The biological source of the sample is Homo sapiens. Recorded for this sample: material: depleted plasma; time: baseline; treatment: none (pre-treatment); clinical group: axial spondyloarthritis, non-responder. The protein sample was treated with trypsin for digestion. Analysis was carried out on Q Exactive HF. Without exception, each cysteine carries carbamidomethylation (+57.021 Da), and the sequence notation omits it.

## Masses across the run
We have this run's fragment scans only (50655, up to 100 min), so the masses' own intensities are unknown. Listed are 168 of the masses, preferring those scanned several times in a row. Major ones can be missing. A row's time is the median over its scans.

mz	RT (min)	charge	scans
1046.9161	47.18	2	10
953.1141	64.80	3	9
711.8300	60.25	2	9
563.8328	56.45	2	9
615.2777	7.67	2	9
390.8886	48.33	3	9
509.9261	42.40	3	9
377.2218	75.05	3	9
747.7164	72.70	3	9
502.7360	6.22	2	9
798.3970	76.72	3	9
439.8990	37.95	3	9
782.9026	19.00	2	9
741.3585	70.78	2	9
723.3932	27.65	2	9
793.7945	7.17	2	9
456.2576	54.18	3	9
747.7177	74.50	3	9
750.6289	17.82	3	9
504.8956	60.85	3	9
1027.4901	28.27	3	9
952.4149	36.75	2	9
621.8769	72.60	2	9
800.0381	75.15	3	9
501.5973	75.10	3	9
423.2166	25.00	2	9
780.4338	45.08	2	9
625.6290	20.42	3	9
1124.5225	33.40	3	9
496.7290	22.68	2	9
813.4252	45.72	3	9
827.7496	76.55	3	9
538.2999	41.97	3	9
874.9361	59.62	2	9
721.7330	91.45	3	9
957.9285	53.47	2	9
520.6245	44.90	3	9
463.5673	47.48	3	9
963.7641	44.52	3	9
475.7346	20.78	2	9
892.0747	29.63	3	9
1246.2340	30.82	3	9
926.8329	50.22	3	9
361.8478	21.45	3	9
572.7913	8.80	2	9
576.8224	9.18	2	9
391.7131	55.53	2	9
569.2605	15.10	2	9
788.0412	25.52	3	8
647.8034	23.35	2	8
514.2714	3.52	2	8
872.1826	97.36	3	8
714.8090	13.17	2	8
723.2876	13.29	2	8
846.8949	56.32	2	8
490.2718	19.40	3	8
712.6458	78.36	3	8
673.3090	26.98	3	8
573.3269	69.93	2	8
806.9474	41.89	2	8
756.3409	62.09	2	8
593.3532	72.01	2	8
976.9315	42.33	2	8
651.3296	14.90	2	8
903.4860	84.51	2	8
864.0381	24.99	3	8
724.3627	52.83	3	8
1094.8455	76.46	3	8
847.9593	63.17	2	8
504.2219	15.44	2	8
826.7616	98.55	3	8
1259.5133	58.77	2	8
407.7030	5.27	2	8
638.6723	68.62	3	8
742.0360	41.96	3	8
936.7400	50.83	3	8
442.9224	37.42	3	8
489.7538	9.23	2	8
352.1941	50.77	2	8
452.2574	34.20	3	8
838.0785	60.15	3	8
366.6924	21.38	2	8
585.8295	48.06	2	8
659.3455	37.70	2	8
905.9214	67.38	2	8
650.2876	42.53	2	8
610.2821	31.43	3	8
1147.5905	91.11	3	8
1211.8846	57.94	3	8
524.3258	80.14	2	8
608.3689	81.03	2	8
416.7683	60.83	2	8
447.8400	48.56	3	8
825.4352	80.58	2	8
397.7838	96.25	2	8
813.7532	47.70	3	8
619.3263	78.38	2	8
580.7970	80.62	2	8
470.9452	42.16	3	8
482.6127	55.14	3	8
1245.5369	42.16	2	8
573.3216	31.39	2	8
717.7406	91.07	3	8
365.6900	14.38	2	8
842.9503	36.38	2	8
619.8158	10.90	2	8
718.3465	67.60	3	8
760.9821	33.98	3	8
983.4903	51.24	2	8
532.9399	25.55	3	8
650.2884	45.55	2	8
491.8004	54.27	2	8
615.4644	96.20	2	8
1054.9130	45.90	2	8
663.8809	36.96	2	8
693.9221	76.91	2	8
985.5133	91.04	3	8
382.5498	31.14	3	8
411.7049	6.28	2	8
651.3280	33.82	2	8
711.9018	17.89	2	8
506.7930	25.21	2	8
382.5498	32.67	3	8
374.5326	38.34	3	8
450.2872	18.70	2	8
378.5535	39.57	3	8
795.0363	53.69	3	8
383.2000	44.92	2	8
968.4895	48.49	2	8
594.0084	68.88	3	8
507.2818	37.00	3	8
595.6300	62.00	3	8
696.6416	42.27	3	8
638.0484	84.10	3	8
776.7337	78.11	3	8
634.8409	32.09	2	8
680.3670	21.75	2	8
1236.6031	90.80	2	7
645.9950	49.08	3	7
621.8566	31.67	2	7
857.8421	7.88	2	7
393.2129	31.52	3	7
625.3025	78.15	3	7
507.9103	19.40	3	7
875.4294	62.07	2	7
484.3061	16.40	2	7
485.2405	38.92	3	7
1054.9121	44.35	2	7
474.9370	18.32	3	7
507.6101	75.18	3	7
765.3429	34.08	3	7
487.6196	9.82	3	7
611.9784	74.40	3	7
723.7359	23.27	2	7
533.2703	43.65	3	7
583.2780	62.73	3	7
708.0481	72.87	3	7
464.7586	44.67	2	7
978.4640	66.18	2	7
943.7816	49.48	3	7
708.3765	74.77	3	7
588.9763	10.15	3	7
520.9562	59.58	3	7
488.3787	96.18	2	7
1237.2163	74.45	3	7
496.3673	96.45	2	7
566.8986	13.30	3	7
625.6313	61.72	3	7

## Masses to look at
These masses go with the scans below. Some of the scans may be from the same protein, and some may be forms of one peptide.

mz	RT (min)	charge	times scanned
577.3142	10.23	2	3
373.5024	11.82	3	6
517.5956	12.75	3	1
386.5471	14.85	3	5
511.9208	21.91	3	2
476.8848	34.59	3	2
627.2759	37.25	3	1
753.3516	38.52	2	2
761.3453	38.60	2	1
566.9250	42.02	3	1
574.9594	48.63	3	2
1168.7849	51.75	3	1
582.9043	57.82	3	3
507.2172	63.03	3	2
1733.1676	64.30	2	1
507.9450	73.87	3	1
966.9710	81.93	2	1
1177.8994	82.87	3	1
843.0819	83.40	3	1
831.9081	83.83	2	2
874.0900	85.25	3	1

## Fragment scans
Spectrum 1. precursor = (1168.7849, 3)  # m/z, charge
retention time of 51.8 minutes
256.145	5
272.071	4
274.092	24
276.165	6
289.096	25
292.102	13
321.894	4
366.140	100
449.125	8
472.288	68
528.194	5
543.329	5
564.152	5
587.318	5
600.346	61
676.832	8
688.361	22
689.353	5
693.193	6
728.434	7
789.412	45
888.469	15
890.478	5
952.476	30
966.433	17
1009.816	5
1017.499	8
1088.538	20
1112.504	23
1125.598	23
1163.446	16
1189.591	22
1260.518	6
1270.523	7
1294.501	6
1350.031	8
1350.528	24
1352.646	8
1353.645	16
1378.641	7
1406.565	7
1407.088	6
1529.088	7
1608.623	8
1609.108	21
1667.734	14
Match: CQCDELCSYYQSCCTDYTAECKPQVTR + a sodium ion in place of a proton (+21.982 Da) (site open) (90%)
From: Vitronectin (VTN, P04004)
Fragment assignments: 272.071: b(2)-NH3 | 276.165: y(2) | 289.096: b(2) | 449.125: b(3) | 564.152: b(4) | 600.346: y(5) | 676.832: y(11)^2+ | 693.193: b(5) | 728.434: y(6) | 888.469: y(7) | 1017.499: y(8) | 1088.538: y(9) | 1189.591: y(10) | 1350.031: y(21)^2+ | 1352.646: y(11) | 1406.565: y(22)^2+ | 1608.623: y(25)^2+

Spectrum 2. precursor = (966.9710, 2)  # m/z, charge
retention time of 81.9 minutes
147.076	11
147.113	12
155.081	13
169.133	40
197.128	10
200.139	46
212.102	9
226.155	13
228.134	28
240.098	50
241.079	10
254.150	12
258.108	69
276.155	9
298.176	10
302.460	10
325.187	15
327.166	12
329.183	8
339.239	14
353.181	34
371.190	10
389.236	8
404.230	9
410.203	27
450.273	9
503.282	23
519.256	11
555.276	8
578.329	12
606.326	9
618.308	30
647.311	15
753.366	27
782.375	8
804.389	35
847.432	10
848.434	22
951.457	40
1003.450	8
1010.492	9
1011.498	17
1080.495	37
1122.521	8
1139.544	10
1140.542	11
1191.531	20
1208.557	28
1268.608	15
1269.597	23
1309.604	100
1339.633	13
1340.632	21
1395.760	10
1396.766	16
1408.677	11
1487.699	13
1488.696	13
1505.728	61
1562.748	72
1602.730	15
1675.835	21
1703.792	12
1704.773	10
Match: EQLGPVTQEFWDNLEK (99%)
From: Apolipoprotein A-I (APOA1, P02647)
Fragment assignments: 147.113: y(1) | 155.081: internal GP | 169.133: internal PV-CO | 197.128: internal PV | 200.139: internal NL-CO | 228.134: internal NL | 240.098: b(2)-H2O | 241.079: b(2)-NH3 | 254.150: internal GPV | 258.108: b(2) | 276.155: y(2) | 298.176: internal PVT | 329.183: internal VTQ | 353.181: b(3)-H2O | 371.190: b(3) | 389.236: y(3) | 410.203: b(4)-H2O | 503.282: y(4) | 555.276: internal PVTQE | 606.326: b(6)-H2O | 618.308: y(5) | 753.366: y(12)^2+ | 804.389: y(6) | 951.457: y(7) | 1080.495: y(8) | 1191.531: y(9)-NH3 | 1208.557: y(9) | 1309.604: y(10) | 1408.677: y(11) | 1488.696: y(12)-NH3 | 1505.728: y(12) | 1562.748: y(13) | 1675.835: y(14)

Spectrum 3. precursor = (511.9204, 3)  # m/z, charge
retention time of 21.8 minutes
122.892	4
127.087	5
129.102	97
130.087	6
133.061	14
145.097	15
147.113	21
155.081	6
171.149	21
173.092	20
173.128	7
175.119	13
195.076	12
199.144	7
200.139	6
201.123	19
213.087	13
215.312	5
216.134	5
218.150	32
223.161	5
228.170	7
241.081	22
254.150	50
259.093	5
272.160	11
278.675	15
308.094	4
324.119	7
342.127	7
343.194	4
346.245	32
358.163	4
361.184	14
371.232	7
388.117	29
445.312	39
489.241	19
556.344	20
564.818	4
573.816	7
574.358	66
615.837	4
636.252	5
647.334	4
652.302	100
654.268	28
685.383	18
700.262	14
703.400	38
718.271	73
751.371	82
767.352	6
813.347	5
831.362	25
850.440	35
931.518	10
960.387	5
Match: (-17.03)-QEM(+15.99)SKDLEEVKAK (99%)
From: Apolipoprotein A-I (APOA1, P02647)
Fragment assignments: 129.102: y(1)-H2O | 130.087: y(1)-NH3 | 147.113: y(1) | 200.139: y(2)-H2O | 201.123: y(2)-NH3 | 213.087: a(2) | 216.134: internal SK | 218.150: y(2) | 223.161: y(4)^2+ | 228.170: internal VK | 241.081: b(2) | 259.093: internal EE | 278.675: y(5)-H2O^2+ | 324.119: b(3)-CH4SO | 343.194: y(6)-H2O^2+ | 346.245: y(3) | 358.163: internal DLE | 388.117: b(3) | 445.312: y(4) | 556.344: y(5)-H2O | 564.818: y(10)-H2O^2+ | 573.816: y(10)^2+ | 574.358: y(5) | 647.334: y(11)^2+ | 685.383: y(6)-H2O | 700.262: b(6)-H2O | 703.400: y(6) | 718.271: b(6) | 767.352: b(7)-CH4SO | 813.347: b(7)-H2O | 831.362: b(7) | 931.518: y(8) | 960.387: b(8)

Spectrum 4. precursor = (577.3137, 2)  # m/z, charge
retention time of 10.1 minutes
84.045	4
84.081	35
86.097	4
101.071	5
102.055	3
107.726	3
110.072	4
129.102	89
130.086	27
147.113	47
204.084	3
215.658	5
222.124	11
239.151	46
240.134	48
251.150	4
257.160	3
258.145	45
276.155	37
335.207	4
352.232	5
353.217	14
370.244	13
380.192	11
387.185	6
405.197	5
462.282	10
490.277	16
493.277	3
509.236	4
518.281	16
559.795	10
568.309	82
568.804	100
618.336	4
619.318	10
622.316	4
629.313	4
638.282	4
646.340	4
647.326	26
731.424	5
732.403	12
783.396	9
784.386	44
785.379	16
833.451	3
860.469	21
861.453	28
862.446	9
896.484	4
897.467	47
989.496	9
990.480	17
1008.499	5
Match: QKLHELQ(+0.98)EK (99%)
From: Apolipoprotein A-I (APOA1, P02647)
Fragment assignments: 84.045: immonium E-H2O | 84.081: immonium K-NH3 | 86.097: immonium L/I | 101.071: a(1) | 102.055: immonium E | 110.072: immonium H | 129.102: y(1)-H2O | 130.086: y(1)-NH3 | 147.113: y(1) | 239.151: b(2)-H2O | 240.134: b(2)-NH3 | 251.150: internal LH | 257.160: b(2) | 258.145: y(2)-H2O | 276.155: y(2) | 352.232: b(3)-H2O | 353.217: b(3)-NH3 | 370.244: b(3) | 380.192: internal LHE | 387.185: y(3)-H2O | 405.197: y(3) | 490.277: b(4)-NH3 | 493.277: internal LHEL | 509.236: internal HELQ(+0.98) | 518.281: y(4) | 568.309: p-H2O^2+ | 568.804: p-NH3^2+ | 618.336: b(5)-H2O | 619.318: b(5)-NH3 | 629.313: y(5)-H2O | 647.326: y(5) | 731.424: b(6)-H2O | 732.403: b(6)-NH3 | 784.386: y(6) | 860.469: b(7)-H2O | 861.453: b(7)-NH3 | 897.467: y(7) | 989.496: b(8)-H2O | 990.480: b(8)-NH3

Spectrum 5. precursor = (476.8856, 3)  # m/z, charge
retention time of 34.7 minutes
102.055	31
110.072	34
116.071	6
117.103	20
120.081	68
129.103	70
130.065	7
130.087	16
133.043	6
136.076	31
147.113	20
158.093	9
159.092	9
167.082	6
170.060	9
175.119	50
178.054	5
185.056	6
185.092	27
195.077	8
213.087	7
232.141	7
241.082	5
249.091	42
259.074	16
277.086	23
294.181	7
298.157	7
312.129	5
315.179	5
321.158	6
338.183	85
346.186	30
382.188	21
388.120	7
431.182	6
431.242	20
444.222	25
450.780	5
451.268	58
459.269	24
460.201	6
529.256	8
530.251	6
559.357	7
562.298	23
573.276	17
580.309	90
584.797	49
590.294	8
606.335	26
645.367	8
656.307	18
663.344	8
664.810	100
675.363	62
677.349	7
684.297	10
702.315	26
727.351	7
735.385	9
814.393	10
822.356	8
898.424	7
Match: KWQ(+0.98)EEM(+15.99)ELYR (95%)
From: Apolipoprotein A-I (APOA1, P02647)
Fragment assignments: 102.055: immonium E | 136.076: immonium Y | 158.093: b(2)^2+ | 159.092: immonium W | 175.119: y(1) | 298.157: b(2)-NH3 | 315.179: b(2) | 321.158: y(2)-NH3 | 338.183: y(2) | 444.222: b(3) | 451.268: y(3) | 562.298: y(4)-H2O | 573.276: b(4) | 580.309: y(4) | 663.344: y(5)-CH4SO | 684.297: b(5)-H2O | 702.315: b(5) | 727.351: y(5)

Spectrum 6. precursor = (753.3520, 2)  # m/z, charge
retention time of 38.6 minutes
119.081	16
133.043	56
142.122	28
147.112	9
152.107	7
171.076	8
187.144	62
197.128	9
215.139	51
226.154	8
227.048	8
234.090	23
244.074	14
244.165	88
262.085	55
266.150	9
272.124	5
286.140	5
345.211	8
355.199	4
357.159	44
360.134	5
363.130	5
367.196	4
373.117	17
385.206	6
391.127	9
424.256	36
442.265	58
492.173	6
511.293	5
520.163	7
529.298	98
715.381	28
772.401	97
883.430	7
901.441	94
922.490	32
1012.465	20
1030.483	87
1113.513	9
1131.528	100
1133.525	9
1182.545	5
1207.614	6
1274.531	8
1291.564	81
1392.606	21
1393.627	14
Match: ITCTEEGWSPTPK (99%)
From: Complement factor H-related protein 1 (CFHR1, Q03591) (or a close relative)
Fragment assignments: 133.043: immonium C(cam) | 147.112: y(1) | 187.144: a(2) | 197.128: b(2)-H2O | 215.139: b(2) | 226.154: y(2)-H2O | 234.090: internal TC-CO | 244.074: internal TC-H2O | 244.165: y(2) | 262.085: internal TC | 286.140: internal SPT | 345.211: y(3) | 357.159: b(3)-H2O | 363.130: internal TCT | 373.117: internal CTE-H2O | 391.127: internal CTE | 424.256: y(4)-H2O | 442.265: y(4) | 492.173: internal TCTE | 511.293: y(5)-H2O | 529.298: y(5) | 715.381: y(6) | 772.401: y(7) | 883.430: y(8)-H2O | 901.441: y(8) | 1012.465: y(9)-H2O | 1030.483: y(9) | 1113.513: y(10)-H2O | 1131.528: y(10) | 1274.531: y(11)-NH3 | 1291.564: y(11) | 1392.606: y(12)

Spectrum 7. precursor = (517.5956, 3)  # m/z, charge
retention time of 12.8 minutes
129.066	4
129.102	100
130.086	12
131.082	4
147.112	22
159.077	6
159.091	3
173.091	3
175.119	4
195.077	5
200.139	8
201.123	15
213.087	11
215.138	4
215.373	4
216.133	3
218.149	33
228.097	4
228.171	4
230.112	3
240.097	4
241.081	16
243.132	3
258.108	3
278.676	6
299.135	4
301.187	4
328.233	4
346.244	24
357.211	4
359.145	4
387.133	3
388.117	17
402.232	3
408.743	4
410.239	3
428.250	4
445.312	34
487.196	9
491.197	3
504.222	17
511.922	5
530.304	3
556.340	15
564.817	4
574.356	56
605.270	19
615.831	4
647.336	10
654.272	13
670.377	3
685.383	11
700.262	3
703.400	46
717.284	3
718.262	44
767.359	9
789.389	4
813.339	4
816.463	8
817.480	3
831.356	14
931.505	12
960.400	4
Compared with scan 3, the neutral mass is about 17.03 Da heavier. The peaks in common include scan 3's y(1), y(2), y(3), y(4), y(5), y(6), y(8) and y(11)^2+. Shifted by that mass: scan 3's b(2) to 258.108.
Match: QEM(+15.99)SKDLEEVKAK (99%)
From: Apolipoprotein A-I (APOA1, P02647)
Fragment assignments: 129.102: y(1)-H2O | 130.086: y(1)-NH3 | 147.112: y(1) | 200.139: y(2)-H2O | 201.123: y(2)-NH3 | 215.138: internal LE-CO | 216.133: internal SK | 218.149: y(2) | 228.171: internal VK | 230.112: a(2) | 240.097: b(2)-H2O | 241.081: b(2)-NH3 | 243.132: internal LE | 258.108: b(2) | 278.676: y(5)-H2O^2+ | 328.233: y(3)-H2O | 346.244: y(3) | 357.211: internal KDL | 359.145: b(6)-H2O^2+ | 387.133: b(3)-H2O | 388.117: b(3)-NH3 | 408.743: y(7)^2+ | 428.250: internal EVKA | 445.312: y(4) | 511.922: p-NH3^3+ | 530.304: y(9)^2+ | 556.340: y(5)-H2O | 564.817: y(10)-H2O^2+ | 574.356: y(5) | 647.336: y(11)^2+ | 685.383: y(6)-H2O | 703.400: y(6) | 717.284: b(6)-H2O | 718.262: b(6)-NH3 | 831.356: b(7)-NH3 | 931.505: y(8) | 960.400: b(8)-NH3

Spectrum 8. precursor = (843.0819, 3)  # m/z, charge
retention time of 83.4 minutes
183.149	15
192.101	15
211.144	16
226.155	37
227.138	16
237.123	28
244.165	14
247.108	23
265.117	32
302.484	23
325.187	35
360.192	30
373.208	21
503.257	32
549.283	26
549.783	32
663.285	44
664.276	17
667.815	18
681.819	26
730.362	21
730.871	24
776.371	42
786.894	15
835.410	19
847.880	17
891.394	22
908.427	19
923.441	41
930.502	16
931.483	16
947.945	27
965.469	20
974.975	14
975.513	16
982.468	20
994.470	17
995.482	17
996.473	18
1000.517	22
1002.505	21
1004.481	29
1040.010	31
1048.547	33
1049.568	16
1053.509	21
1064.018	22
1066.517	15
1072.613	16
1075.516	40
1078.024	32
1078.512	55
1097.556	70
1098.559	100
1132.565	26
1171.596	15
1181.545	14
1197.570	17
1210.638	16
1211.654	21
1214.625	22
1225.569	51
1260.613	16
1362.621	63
Match: YTIAALLSPYSYSTTAVVTNPKE plus a calcium ion in place of two protons (+37.947 Da), site not determined (40%)
From: Transthyretin (TTR, P02766), if the peptide is right
Fragment assignments: 237.123: a(2) | 247.108: b(2)-H2O | 265.117: b(2) | 360.192: b(3)-H2O | 373.208: internal TTAV | 847.880: y(15)^2+ | 891.394: y(16)^2+ | 947.945: y(17)^2+ | 995.482: y(18)-H2O^2+ | 996.473: y(9) | 1004.481: y(18)^2+ | 1066.517: y(20)-H2O^2+ | 1075.516: y(20)^2+

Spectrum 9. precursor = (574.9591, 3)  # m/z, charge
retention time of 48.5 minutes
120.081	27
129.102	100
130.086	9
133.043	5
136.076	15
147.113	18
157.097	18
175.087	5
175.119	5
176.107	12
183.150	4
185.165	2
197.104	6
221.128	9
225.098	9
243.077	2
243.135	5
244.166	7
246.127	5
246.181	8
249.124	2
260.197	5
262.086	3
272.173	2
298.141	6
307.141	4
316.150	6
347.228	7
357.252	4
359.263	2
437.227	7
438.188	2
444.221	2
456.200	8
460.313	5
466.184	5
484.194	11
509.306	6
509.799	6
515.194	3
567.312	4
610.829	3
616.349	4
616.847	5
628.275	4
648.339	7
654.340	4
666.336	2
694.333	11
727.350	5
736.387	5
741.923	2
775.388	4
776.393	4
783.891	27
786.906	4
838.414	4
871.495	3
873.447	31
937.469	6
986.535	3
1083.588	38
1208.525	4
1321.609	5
Match: GVGW(+15.99)SHPLPQCEIVK (75%)
From: C4b-binding protein alpha chain (C4BPA, P04003), if the peptide is right
Fragment assignments: 129.102: a(2) | 130.086: y(1)-NH3 | 133.043: immonium C(cam) | 147.113: y(1) | 157.097: b(2) | 197.104: internal SH-CO | 225.098: internal SH | 243.135: internal EI | 246.181: y(2) | 359.263: y(3) | 437.227: y(7)^2+ | 484.194: internal GW(+15.99)SH | 515.194: internal PQCE | 610.829: y(10)^2+ | 628.275: internal PQCEI | 648.339: y(5) | 654.340: y(11)^2+ | 776.393: y(6) | 783.891: y(13)^2+ | 873.447: y(7) | 986.535: y(8) | 1083.588: y(9)

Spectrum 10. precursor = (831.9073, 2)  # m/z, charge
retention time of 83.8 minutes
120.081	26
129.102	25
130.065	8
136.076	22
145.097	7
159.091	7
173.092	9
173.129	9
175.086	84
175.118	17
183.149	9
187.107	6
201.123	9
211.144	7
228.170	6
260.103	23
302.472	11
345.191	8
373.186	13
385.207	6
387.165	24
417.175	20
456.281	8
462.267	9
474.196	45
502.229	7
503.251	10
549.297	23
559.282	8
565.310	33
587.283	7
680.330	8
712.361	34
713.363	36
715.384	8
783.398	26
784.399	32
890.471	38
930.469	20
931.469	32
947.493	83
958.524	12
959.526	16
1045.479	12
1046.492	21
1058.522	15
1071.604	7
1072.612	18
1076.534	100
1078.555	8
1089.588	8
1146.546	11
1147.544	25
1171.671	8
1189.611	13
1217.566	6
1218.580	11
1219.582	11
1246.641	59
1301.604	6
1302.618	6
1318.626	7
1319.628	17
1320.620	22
Match: DVW(+15.99)GIEGPIDAAFTR (70%)
From: Vitronectin (VTN, P04004), if the peptide is right
Fragment assignments: 120.081: immonium F | 159.091: immonium W | 175.118: y(1) | 187.107: a(2) | 373.186: internal W(+15.99)GI | 417.175: b(3) | 474.196: b(4) | 502.229: internal W(+15.99)GIE | 559.282: a(5) | 565.310: y(5) | 587.283: b(5) | 680.330: y(6) | 890.471: y(8) | 930.469: y(9)-NH3 | 947.493: y(9) | 1058.522: y(10)-H2O | 1076.534: y(10) | 1189.611: y(11) | 1246.641: y(12)

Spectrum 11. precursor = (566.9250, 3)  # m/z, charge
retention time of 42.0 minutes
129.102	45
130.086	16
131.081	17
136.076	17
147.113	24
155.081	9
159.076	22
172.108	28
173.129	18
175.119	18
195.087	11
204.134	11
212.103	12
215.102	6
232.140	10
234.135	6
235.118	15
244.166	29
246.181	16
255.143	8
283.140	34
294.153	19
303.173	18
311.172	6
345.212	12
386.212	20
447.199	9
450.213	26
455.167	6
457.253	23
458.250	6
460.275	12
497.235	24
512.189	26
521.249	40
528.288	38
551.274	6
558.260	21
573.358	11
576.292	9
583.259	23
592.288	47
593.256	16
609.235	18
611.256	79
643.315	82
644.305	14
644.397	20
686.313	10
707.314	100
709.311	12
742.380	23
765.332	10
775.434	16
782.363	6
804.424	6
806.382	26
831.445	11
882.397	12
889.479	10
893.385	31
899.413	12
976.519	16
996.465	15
Match: DW(+15.99)HGVPGQVDAAM(+15.99)AGR (70%)
From: Vitronectin (VTN, P04004), if the peptide is right
Fragment assignments: 175.119: y(1) | 232.140: y(2) | 283.140: internal PGQ | 311.172: internal GVPG | 386.212: y(4)-CH4SO | 447.199: b(8)^2+ | 450.213: y(4) | 455.167: b(3) | 457.253: y(5)-CH4SO | 497.235: internal PGQVD | 512.189: b(4) | 521.249: y(5) | 528.288: y(6)-CH4SO | 583.259: a(5) | 592.288: y(6) | 611.256: b(5) | 643.315: y(7)-CH4SO | 707.314: y(7) | 742.380: y(8)-CH4SO | 765.332: b(7) | 806.382: y(8) | 893.385: b(8)

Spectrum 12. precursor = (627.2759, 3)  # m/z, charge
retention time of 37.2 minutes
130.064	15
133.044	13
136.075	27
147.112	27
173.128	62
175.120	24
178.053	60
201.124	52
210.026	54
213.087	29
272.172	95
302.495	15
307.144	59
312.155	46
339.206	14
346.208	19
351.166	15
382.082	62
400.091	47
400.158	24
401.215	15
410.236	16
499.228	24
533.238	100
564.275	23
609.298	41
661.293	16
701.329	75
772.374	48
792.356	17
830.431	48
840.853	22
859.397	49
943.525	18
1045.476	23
Match: LSCSYSHWSAPAPQ(+0.98)CK (98%)
From: C4b-binding protein alpha chain (C4BPA, P04003)
Fragment assignments: 133.044: immonium C(cam) | 136.075: immonium Y | 147.112: y(1) | 173.128: a(2) | 201.124: b(2) | 307.144: y(2) | 351.166: y(6)^2+ | 533.238: y(4) | 701.329: y(6) | 859.397: y(8) | 1045.476: y(9)

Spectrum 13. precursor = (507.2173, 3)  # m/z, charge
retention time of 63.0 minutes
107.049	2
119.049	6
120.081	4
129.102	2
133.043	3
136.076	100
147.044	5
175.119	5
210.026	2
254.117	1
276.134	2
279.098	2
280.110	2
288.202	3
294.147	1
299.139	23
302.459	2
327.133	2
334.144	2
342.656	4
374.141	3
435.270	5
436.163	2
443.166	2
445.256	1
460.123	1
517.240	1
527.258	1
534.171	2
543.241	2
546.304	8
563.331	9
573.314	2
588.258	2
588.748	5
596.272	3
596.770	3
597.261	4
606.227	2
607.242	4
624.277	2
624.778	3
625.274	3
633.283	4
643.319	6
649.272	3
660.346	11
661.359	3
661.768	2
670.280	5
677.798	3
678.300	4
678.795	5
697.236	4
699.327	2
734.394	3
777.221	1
Match: SSSVVSAEM(+15.99)SGCSSK via the M+1 peak (60%)
From: cGMP-inhibited 3',5'-cyclic phosphodiesterase 3A (PDE3A, Q14432), if the peptide is right
Fragment assignments: 129.102: y(1)-H2O | 133.043: immonium C(cam) | 607.242: y(6)-H2O

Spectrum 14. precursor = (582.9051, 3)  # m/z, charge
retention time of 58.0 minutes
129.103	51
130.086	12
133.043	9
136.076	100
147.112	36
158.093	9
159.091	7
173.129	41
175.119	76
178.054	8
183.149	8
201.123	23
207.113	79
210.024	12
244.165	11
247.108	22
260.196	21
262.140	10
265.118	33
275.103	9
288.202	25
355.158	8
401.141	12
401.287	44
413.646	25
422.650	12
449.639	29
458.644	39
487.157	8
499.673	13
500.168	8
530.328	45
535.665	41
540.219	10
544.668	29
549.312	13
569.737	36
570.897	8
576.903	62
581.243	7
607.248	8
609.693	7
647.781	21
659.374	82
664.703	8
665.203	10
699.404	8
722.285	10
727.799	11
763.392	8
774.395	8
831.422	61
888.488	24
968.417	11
Match: EYCGVPGDGDEELLR with a potassium ion in place of a proton (+37.956 Da) (unlocalised) (90%)
From: Protein AMBP (AMBP, P02760)
Fragment assignments: 133.043: immonium C(cam) | 136.076: immonium Y | 158.093: y(1)-NH3 | 175.119: y(1) | 265.118: a(2) | 275.103: b(2)-H2O | 288.202: y(2) | 401.287: y(3) | 530.328: y(4) | 569.737: y(10)^2+ | 576.903: p-H2O^3+ | 647.781: y(12)^2+ | 659.374: y(5) | 727.799: y(13)^2+ | 774.395: y(6) | 831.422: y(7)

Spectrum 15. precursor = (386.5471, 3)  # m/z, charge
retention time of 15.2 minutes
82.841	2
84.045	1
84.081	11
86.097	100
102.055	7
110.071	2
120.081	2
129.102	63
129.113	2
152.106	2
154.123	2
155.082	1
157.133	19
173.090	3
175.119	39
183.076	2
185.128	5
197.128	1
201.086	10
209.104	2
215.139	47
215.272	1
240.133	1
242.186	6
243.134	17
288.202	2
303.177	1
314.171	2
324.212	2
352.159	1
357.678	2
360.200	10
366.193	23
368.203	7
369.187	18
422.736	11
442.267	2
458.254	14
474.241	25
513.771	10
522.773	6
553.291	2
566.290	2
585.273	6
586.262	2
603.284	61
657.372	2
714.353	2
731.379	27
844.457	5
Match: LEALKENGGAR (99%)
From: Apolipoprotein A-I (APOA1, P02647)
Fragment assignments: 84.045: immonium E-H2O | 84.081: immonium K-NH3 | 86.097: immonium L/I | 102.055: immonium E | 129.113: immonium R | 157.133: internal AL-CO | 173.090: internal EA-CO | 175.119: y(1) | 183.076: internal EA-H2O | 185.128: internal AL | 201.086: internal EA | 215.139: a(2) | 242.186: internal LK | 243.134: b(2) | 303.177: y(3) | 314.171: b(3) | 357.678: y(7)-NH3^2+ | 360.200: y(4) | 366.193: y(7)^2+ | 422.736: y(8)^2+ | 442.267: internal EALK | 458.254: y(9)^2+ | 474.241: y(5) | 513.771: y(10)-H2O^2+ | 522.773: y(10)^2+ | 585.273: y(6)-H2O | 586.262: y(6)-NH3 | 603.284: y(6) | 714.353: y(7)-NH3 | 731.379: y(7) | 844.457: y(8)

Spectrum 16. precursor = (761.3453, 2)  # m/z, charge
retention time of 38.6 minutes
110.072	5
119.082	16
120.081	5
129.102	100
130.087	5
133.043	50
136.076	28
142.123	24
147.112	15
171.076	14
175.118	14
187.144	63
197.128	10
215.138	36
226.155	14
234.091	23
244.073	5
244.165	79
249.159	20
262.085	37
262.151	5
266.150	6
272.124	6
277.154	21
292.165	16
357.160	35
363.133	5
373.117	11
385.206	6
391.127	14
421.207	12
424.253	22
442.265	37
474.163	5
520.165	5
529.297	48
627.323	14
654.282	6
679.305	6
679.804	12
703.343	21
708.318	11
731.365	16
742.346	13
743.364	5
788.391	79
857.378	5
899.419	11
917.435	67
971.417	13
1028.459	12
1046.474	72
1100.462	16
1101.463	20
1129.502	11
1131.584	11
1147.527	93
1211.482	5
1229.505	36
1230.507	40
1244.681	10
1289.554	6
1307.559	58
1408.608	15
Relative to scan 6, this peptide measures about 15.99 Da heavier. The peaks in common include that scan's b(2), y(1), y(2), y(4) and y(5). Moved by the same mass: scan 6's y(6) to 731.365, y(7) to 788.391, y(8) to 917.435, y(9) to 1046.474, y(10) to 1147.527.
Match: ITCTEEGW(+15.99)SPTPK (90%)
From: Complement factor H-related protein 1 (CFHR1, Q03591) (or a close relative)
Fragment assignments: 129.102: y(1)-H2O | 130.087: y(1)-NH3 | 133.043: immonium C(cam) | 147.112: y(1) | 187.144: a(2) | 197.128: b(2)-H2O | 215.138: b(2) | 226.155: y(2)-H2O | 234.091: internal TC-CO | 244.073: internal TC-H2O | 244.165: y(2) | 262.085: internal TC | 357.160: b(3)-H2O | 363.133: internal TCT | 373.117: internal CTE-H2O | 391.127: internal CTE | 424.253: y(4)-H2O | 442.265: y(4) | 529.297: y(5) | 654.282: y(11)^2+ | 731.365: y(6) | 788.391: y(7) | 899.419: y(8)-H2O | 917.435: y(8) | 1028.459: y(9)-H2O | 1046.474: y(9) | 1147.527: y(10) | 1289.554: y(11)-H2O | 1307.559: y(11) | 1408.608: y(12)

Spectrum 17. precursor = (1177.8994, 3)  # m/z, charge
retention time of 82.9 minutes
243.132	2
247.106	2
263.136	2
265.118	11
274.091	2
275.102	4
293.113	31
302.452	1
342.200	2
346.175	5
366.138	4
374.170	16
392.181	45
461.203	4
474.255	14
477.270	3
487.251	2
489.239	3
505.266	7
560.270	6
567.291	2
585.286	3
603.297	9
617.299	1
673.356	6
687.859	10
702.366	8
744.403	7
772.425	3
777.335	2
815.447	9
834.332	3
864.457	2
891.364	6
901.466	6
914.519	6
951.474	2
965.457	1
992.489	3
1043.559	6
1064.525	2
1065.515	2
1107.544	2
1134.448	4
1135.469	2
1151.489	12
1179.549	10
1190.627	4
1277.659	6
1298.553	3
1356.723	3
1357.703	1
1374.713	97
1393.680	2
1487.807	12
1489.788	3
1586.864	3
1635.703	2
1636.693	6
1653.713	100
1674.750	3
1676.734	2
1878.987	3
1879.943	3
Match: IIDEEGVESINDMFHENAMLQTENNNLRVR via the M+1 peak (55%); LRTVDTDSHAEQGPAQQPQAQVEDADAFEHIK (10%)
Different peptides fit this precursor.
From: Kinesin-like protein KIF21A (KIF21A, Q7Z4S6), if the peptide is right
Fragment assignments (best match): 342.200: b(3) | 744.403: y(12)^2+ | 901.466: y(15)^2+ | 1356.723: y(11)

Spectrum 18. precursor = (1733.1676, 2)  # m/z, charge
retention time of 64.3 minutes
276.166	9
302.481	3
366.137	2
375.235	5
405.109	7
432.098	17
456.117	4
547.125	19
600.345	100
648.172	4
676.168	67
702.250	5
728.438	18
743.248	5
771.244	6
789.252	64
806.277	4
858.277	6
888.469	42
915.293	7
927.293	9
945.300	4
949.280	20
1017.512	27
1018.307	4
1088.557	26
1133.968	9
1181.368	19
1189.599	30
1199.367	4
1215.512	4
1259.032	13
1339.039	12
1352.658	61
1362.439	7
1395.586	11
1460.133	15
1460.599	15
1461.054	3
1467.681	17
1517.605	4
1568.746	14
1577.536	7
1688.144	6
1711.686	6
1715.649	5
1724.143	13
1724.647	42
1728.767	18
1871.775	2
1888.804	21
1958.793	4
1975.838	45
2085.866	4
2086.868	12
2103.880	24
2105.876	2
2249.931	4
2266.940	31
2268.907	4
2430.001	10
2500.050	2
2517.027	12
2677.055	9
Compared with scan 1, this peptide measures about 39.01 Da lighter. Shared peaks include that scan's y(2), y(5), y(6), y(7), y(8), y(9), y(10) and y(11).
Match: CQ(-17.03)CDELCSYYQSCCTDYTAECKPQVTR (90%)
From: Vitronectin (VTN, P04004)
Fragment assignments: 276.166: y(2) | 375.235: y(3) | 405.109: internal CDE | 432.098: b(3) | 547.125: b(4) | 600.345: y(5) | 648.172: a(5) | 676.168: b(5) | 728.438: y(6) | 771.244: b(6)-H2O | 789.252: b(6) | 888.469: y(7) | 949.280: b(7) | 1017.512: y(8) | 1018.307: b(8)-H2O | 1088.557: y(9) | 1133.968: y(18)^2+ | 1181.368: b(9)-H2O | 1189.599: y(10) | 1199.367: b(9) | 1215.512: y(19)^2+ | 1259.032: y(20)^2+ | 1339.039: y(21)^2+ | 1352.658: y(11) | 1362.439: b(10) | 1395.586: y(22)^2+ | 1467.681: y(12) | 1517.605: y(24)^2+ | 1568.746: y(13) | 1577.536: b(12) | 1724.143: p-H2O^2+ | 1724.647: p-NH3^2+ | 1728.767: y(14) | 1871.775: y(15)-NH3 | 1888.804: y(15) | 1958.793: y(16)-NH3 | 1975.838: y(16) | 2085.866: y(17)-H2O | 2086.868: y(17)-NH3 | 2103.880: y(17) | 2249.931: y(18)-NH3 | 2266.940: y(18) | 2430.001: y(19) | 2500.050: y(20)-NH3 | 2517.027: y(20) | 2677.055: y(21)

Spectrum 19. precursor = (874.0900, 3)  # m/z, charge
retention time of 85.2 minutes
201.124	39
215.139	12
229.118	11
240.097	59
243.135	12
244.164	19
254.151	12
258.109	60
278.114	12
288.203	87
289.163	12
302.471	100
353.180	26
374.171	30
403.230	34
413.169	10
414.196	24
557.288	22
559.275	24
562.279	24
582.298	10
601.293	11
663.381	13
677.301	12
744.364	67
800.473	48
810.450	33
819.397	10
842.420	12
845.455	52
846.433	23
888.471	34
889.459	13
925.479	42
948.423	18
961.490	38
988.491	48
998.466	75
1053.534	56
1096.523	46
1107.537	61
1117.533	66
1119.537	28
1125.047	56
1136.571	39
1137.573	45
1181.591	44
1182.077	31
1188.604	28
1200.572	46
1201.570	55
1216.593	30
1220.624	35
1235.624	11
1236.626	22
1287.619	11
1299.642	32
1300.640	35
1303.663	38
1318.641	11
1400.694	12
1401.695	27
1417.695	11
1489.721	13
Match: EQLGPVTQ(+0.98)EFWDNLEKETEGLR via the M+1 peak (85%)
From: Apolipoprotein A-I (APOA1, P02647)
Fragment assignments: 240.097: b(2)-H2O | 254.151: internal GPV | 258.109: b(2) | 288.203: y(2) | 353.180: b(3)-H2O | 961.490: y(8) | 998.466: y(16)^2+ | 1096.523: y(18)^2+ | 1125.047: y(19)^2+ | 1181.591: y(20)^2+ | 1188.604: y(10) | 1236.626: y(21)-H2O^2+ | 1303.663: y(11) | 1489.721: y(12)

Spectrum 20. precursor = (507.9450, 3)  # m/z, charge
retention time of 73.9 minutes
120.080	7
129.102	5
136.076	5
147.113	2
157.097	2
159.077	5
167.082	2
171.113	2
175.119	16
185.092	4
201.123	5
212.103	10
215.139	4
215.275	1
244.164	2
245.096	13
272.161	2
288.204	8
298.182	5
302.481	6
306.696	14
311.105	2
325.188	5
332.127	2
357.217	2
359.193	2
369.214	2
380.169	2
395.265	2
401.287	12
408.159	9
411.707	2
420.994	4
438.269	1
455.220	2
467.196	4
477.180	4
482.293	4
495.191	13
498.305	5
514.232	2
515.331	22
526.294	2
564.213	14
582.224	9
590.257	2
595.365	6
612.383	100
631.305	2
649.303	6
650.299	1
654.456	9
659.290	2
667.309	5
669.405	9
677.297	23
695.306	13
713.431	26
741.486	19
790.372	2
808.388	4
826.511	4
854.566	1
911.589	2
Match: not identified

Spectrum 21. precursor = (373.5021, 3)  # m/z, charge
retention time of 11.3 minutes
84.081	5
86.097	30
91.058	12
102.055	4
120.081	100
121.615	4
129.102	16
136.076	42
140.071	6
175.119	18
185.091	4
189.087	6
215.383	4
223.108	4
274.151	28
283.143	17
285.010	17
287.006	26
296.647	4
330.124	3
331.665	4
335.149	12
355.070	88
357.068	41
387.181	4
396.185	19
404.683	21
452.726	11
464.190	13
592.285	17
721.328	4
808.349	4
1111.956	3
Match: FYSEKECR (99%)
From: Protein AMBP (AMBP, P02760)
Fragment assignments: 84.081: immonium K-NH3 | 102.055: immonium E | 120.081: immonium F | 136.076: immonium Y | 175.119: y(1) | 283.143: a(2) | 296.647: y(4)^2+ | 335.149: y(2) | 404.683: y(6)^2+ | 464.190: y(3) | 592.285: y(4) | 721.328: y(5)

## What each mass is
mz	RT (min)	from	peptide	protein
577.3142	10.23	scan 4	QKLHELQ(+0.98)EK	APOA1
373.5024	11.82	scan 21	FYSEKECR	AMBP
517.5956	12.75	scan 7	QEM(+15.99)SKDLEEVKAK	APOA1
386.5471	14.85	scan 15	LEALKENGGAR	APOA1
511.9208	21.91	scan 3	(-17.03)-QEM(+15.99)SKDLEEVKAK	APOA1
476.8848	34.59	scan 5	KWQ(+0.98)EEM(+15.99)ELYR	APOA1
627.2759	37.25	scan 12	LSCSYSHWSAPAPQ(+0.98)CK	C4BPA
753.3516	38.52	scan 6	ITCTEEGWSPTPK	CFHR1 (or a close relative)
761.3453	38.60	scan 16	ITCTEEGW(+15.99)SPTPK	CFHR1 (or a close relative)
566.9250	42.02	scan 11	DW(+15.99)HGVPGQVDAAM(+15.99)AGR (uncertain)	VTN, if the peptide is right
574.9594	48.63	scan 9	GVGW(+15.99)SHPLPQCEIVK (uncertain)	C4BPA, if the peptide is right
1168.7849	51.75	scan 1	CQCDELCSYYQSCCTDYTAECKPQVTR, carrying a sodium ion in place of a proton (+21.982 Da) at an undetermined site	VTN
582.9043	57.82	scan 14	EYCGVPGDGDEELLR + a potassium ion in place of a proton (+37.956 Da) (site open)	AMBP
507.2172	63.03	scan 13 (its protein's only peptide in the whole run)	SSSVVSAEM(+15.99)SGCSSK via the M+1 peak (uncertain)	PDE3A, if the peptide is right (rests on one peptide)
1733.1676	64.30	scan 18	CQ(-17.03)CDELCSYYQSCCTDYTAECKPQVTR	VTN
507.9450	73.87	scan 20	not assigned	-
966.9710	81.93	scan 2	EQLGPVTQEFWDNLEK	APOA1
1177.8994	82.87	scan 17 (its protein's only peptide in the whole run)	IIDEEGVESINDMFHENAMLQTENNNLRVR via the M+1 peak (uncertain)	KIF21A, if the peptide is right (rests on one peptide)
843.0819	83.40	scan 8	YTIAALLSPYSYSTTAVVTNPKE + a calcium ion in place of two protons (+37.947 Da) (site open) (only a guess)	TTR, if the peptide is right
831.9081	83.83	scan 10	DVW(+15.99)GIEGPIDAAFTR (uncertain)	VTN, if the peptide is right
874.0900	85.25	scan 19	EQLGPVTQ(+0.98)EFWDNLEKETEGLR via the M+1 peak	APOA1

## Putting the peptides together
- Scans 2, 3, 4, 5, 7, 15 and 19: 6 peptides of Apolipoprotein A-I (APOA1, P02647). These scans cover residues 86-120, 131-140, 156-164 and 202-212 of its 267 residues.
- Scans 14 and 21: 2 peptides of Protein AMBP (AMBP, P02760). These scans cover residues 327-349 of its 352 residues.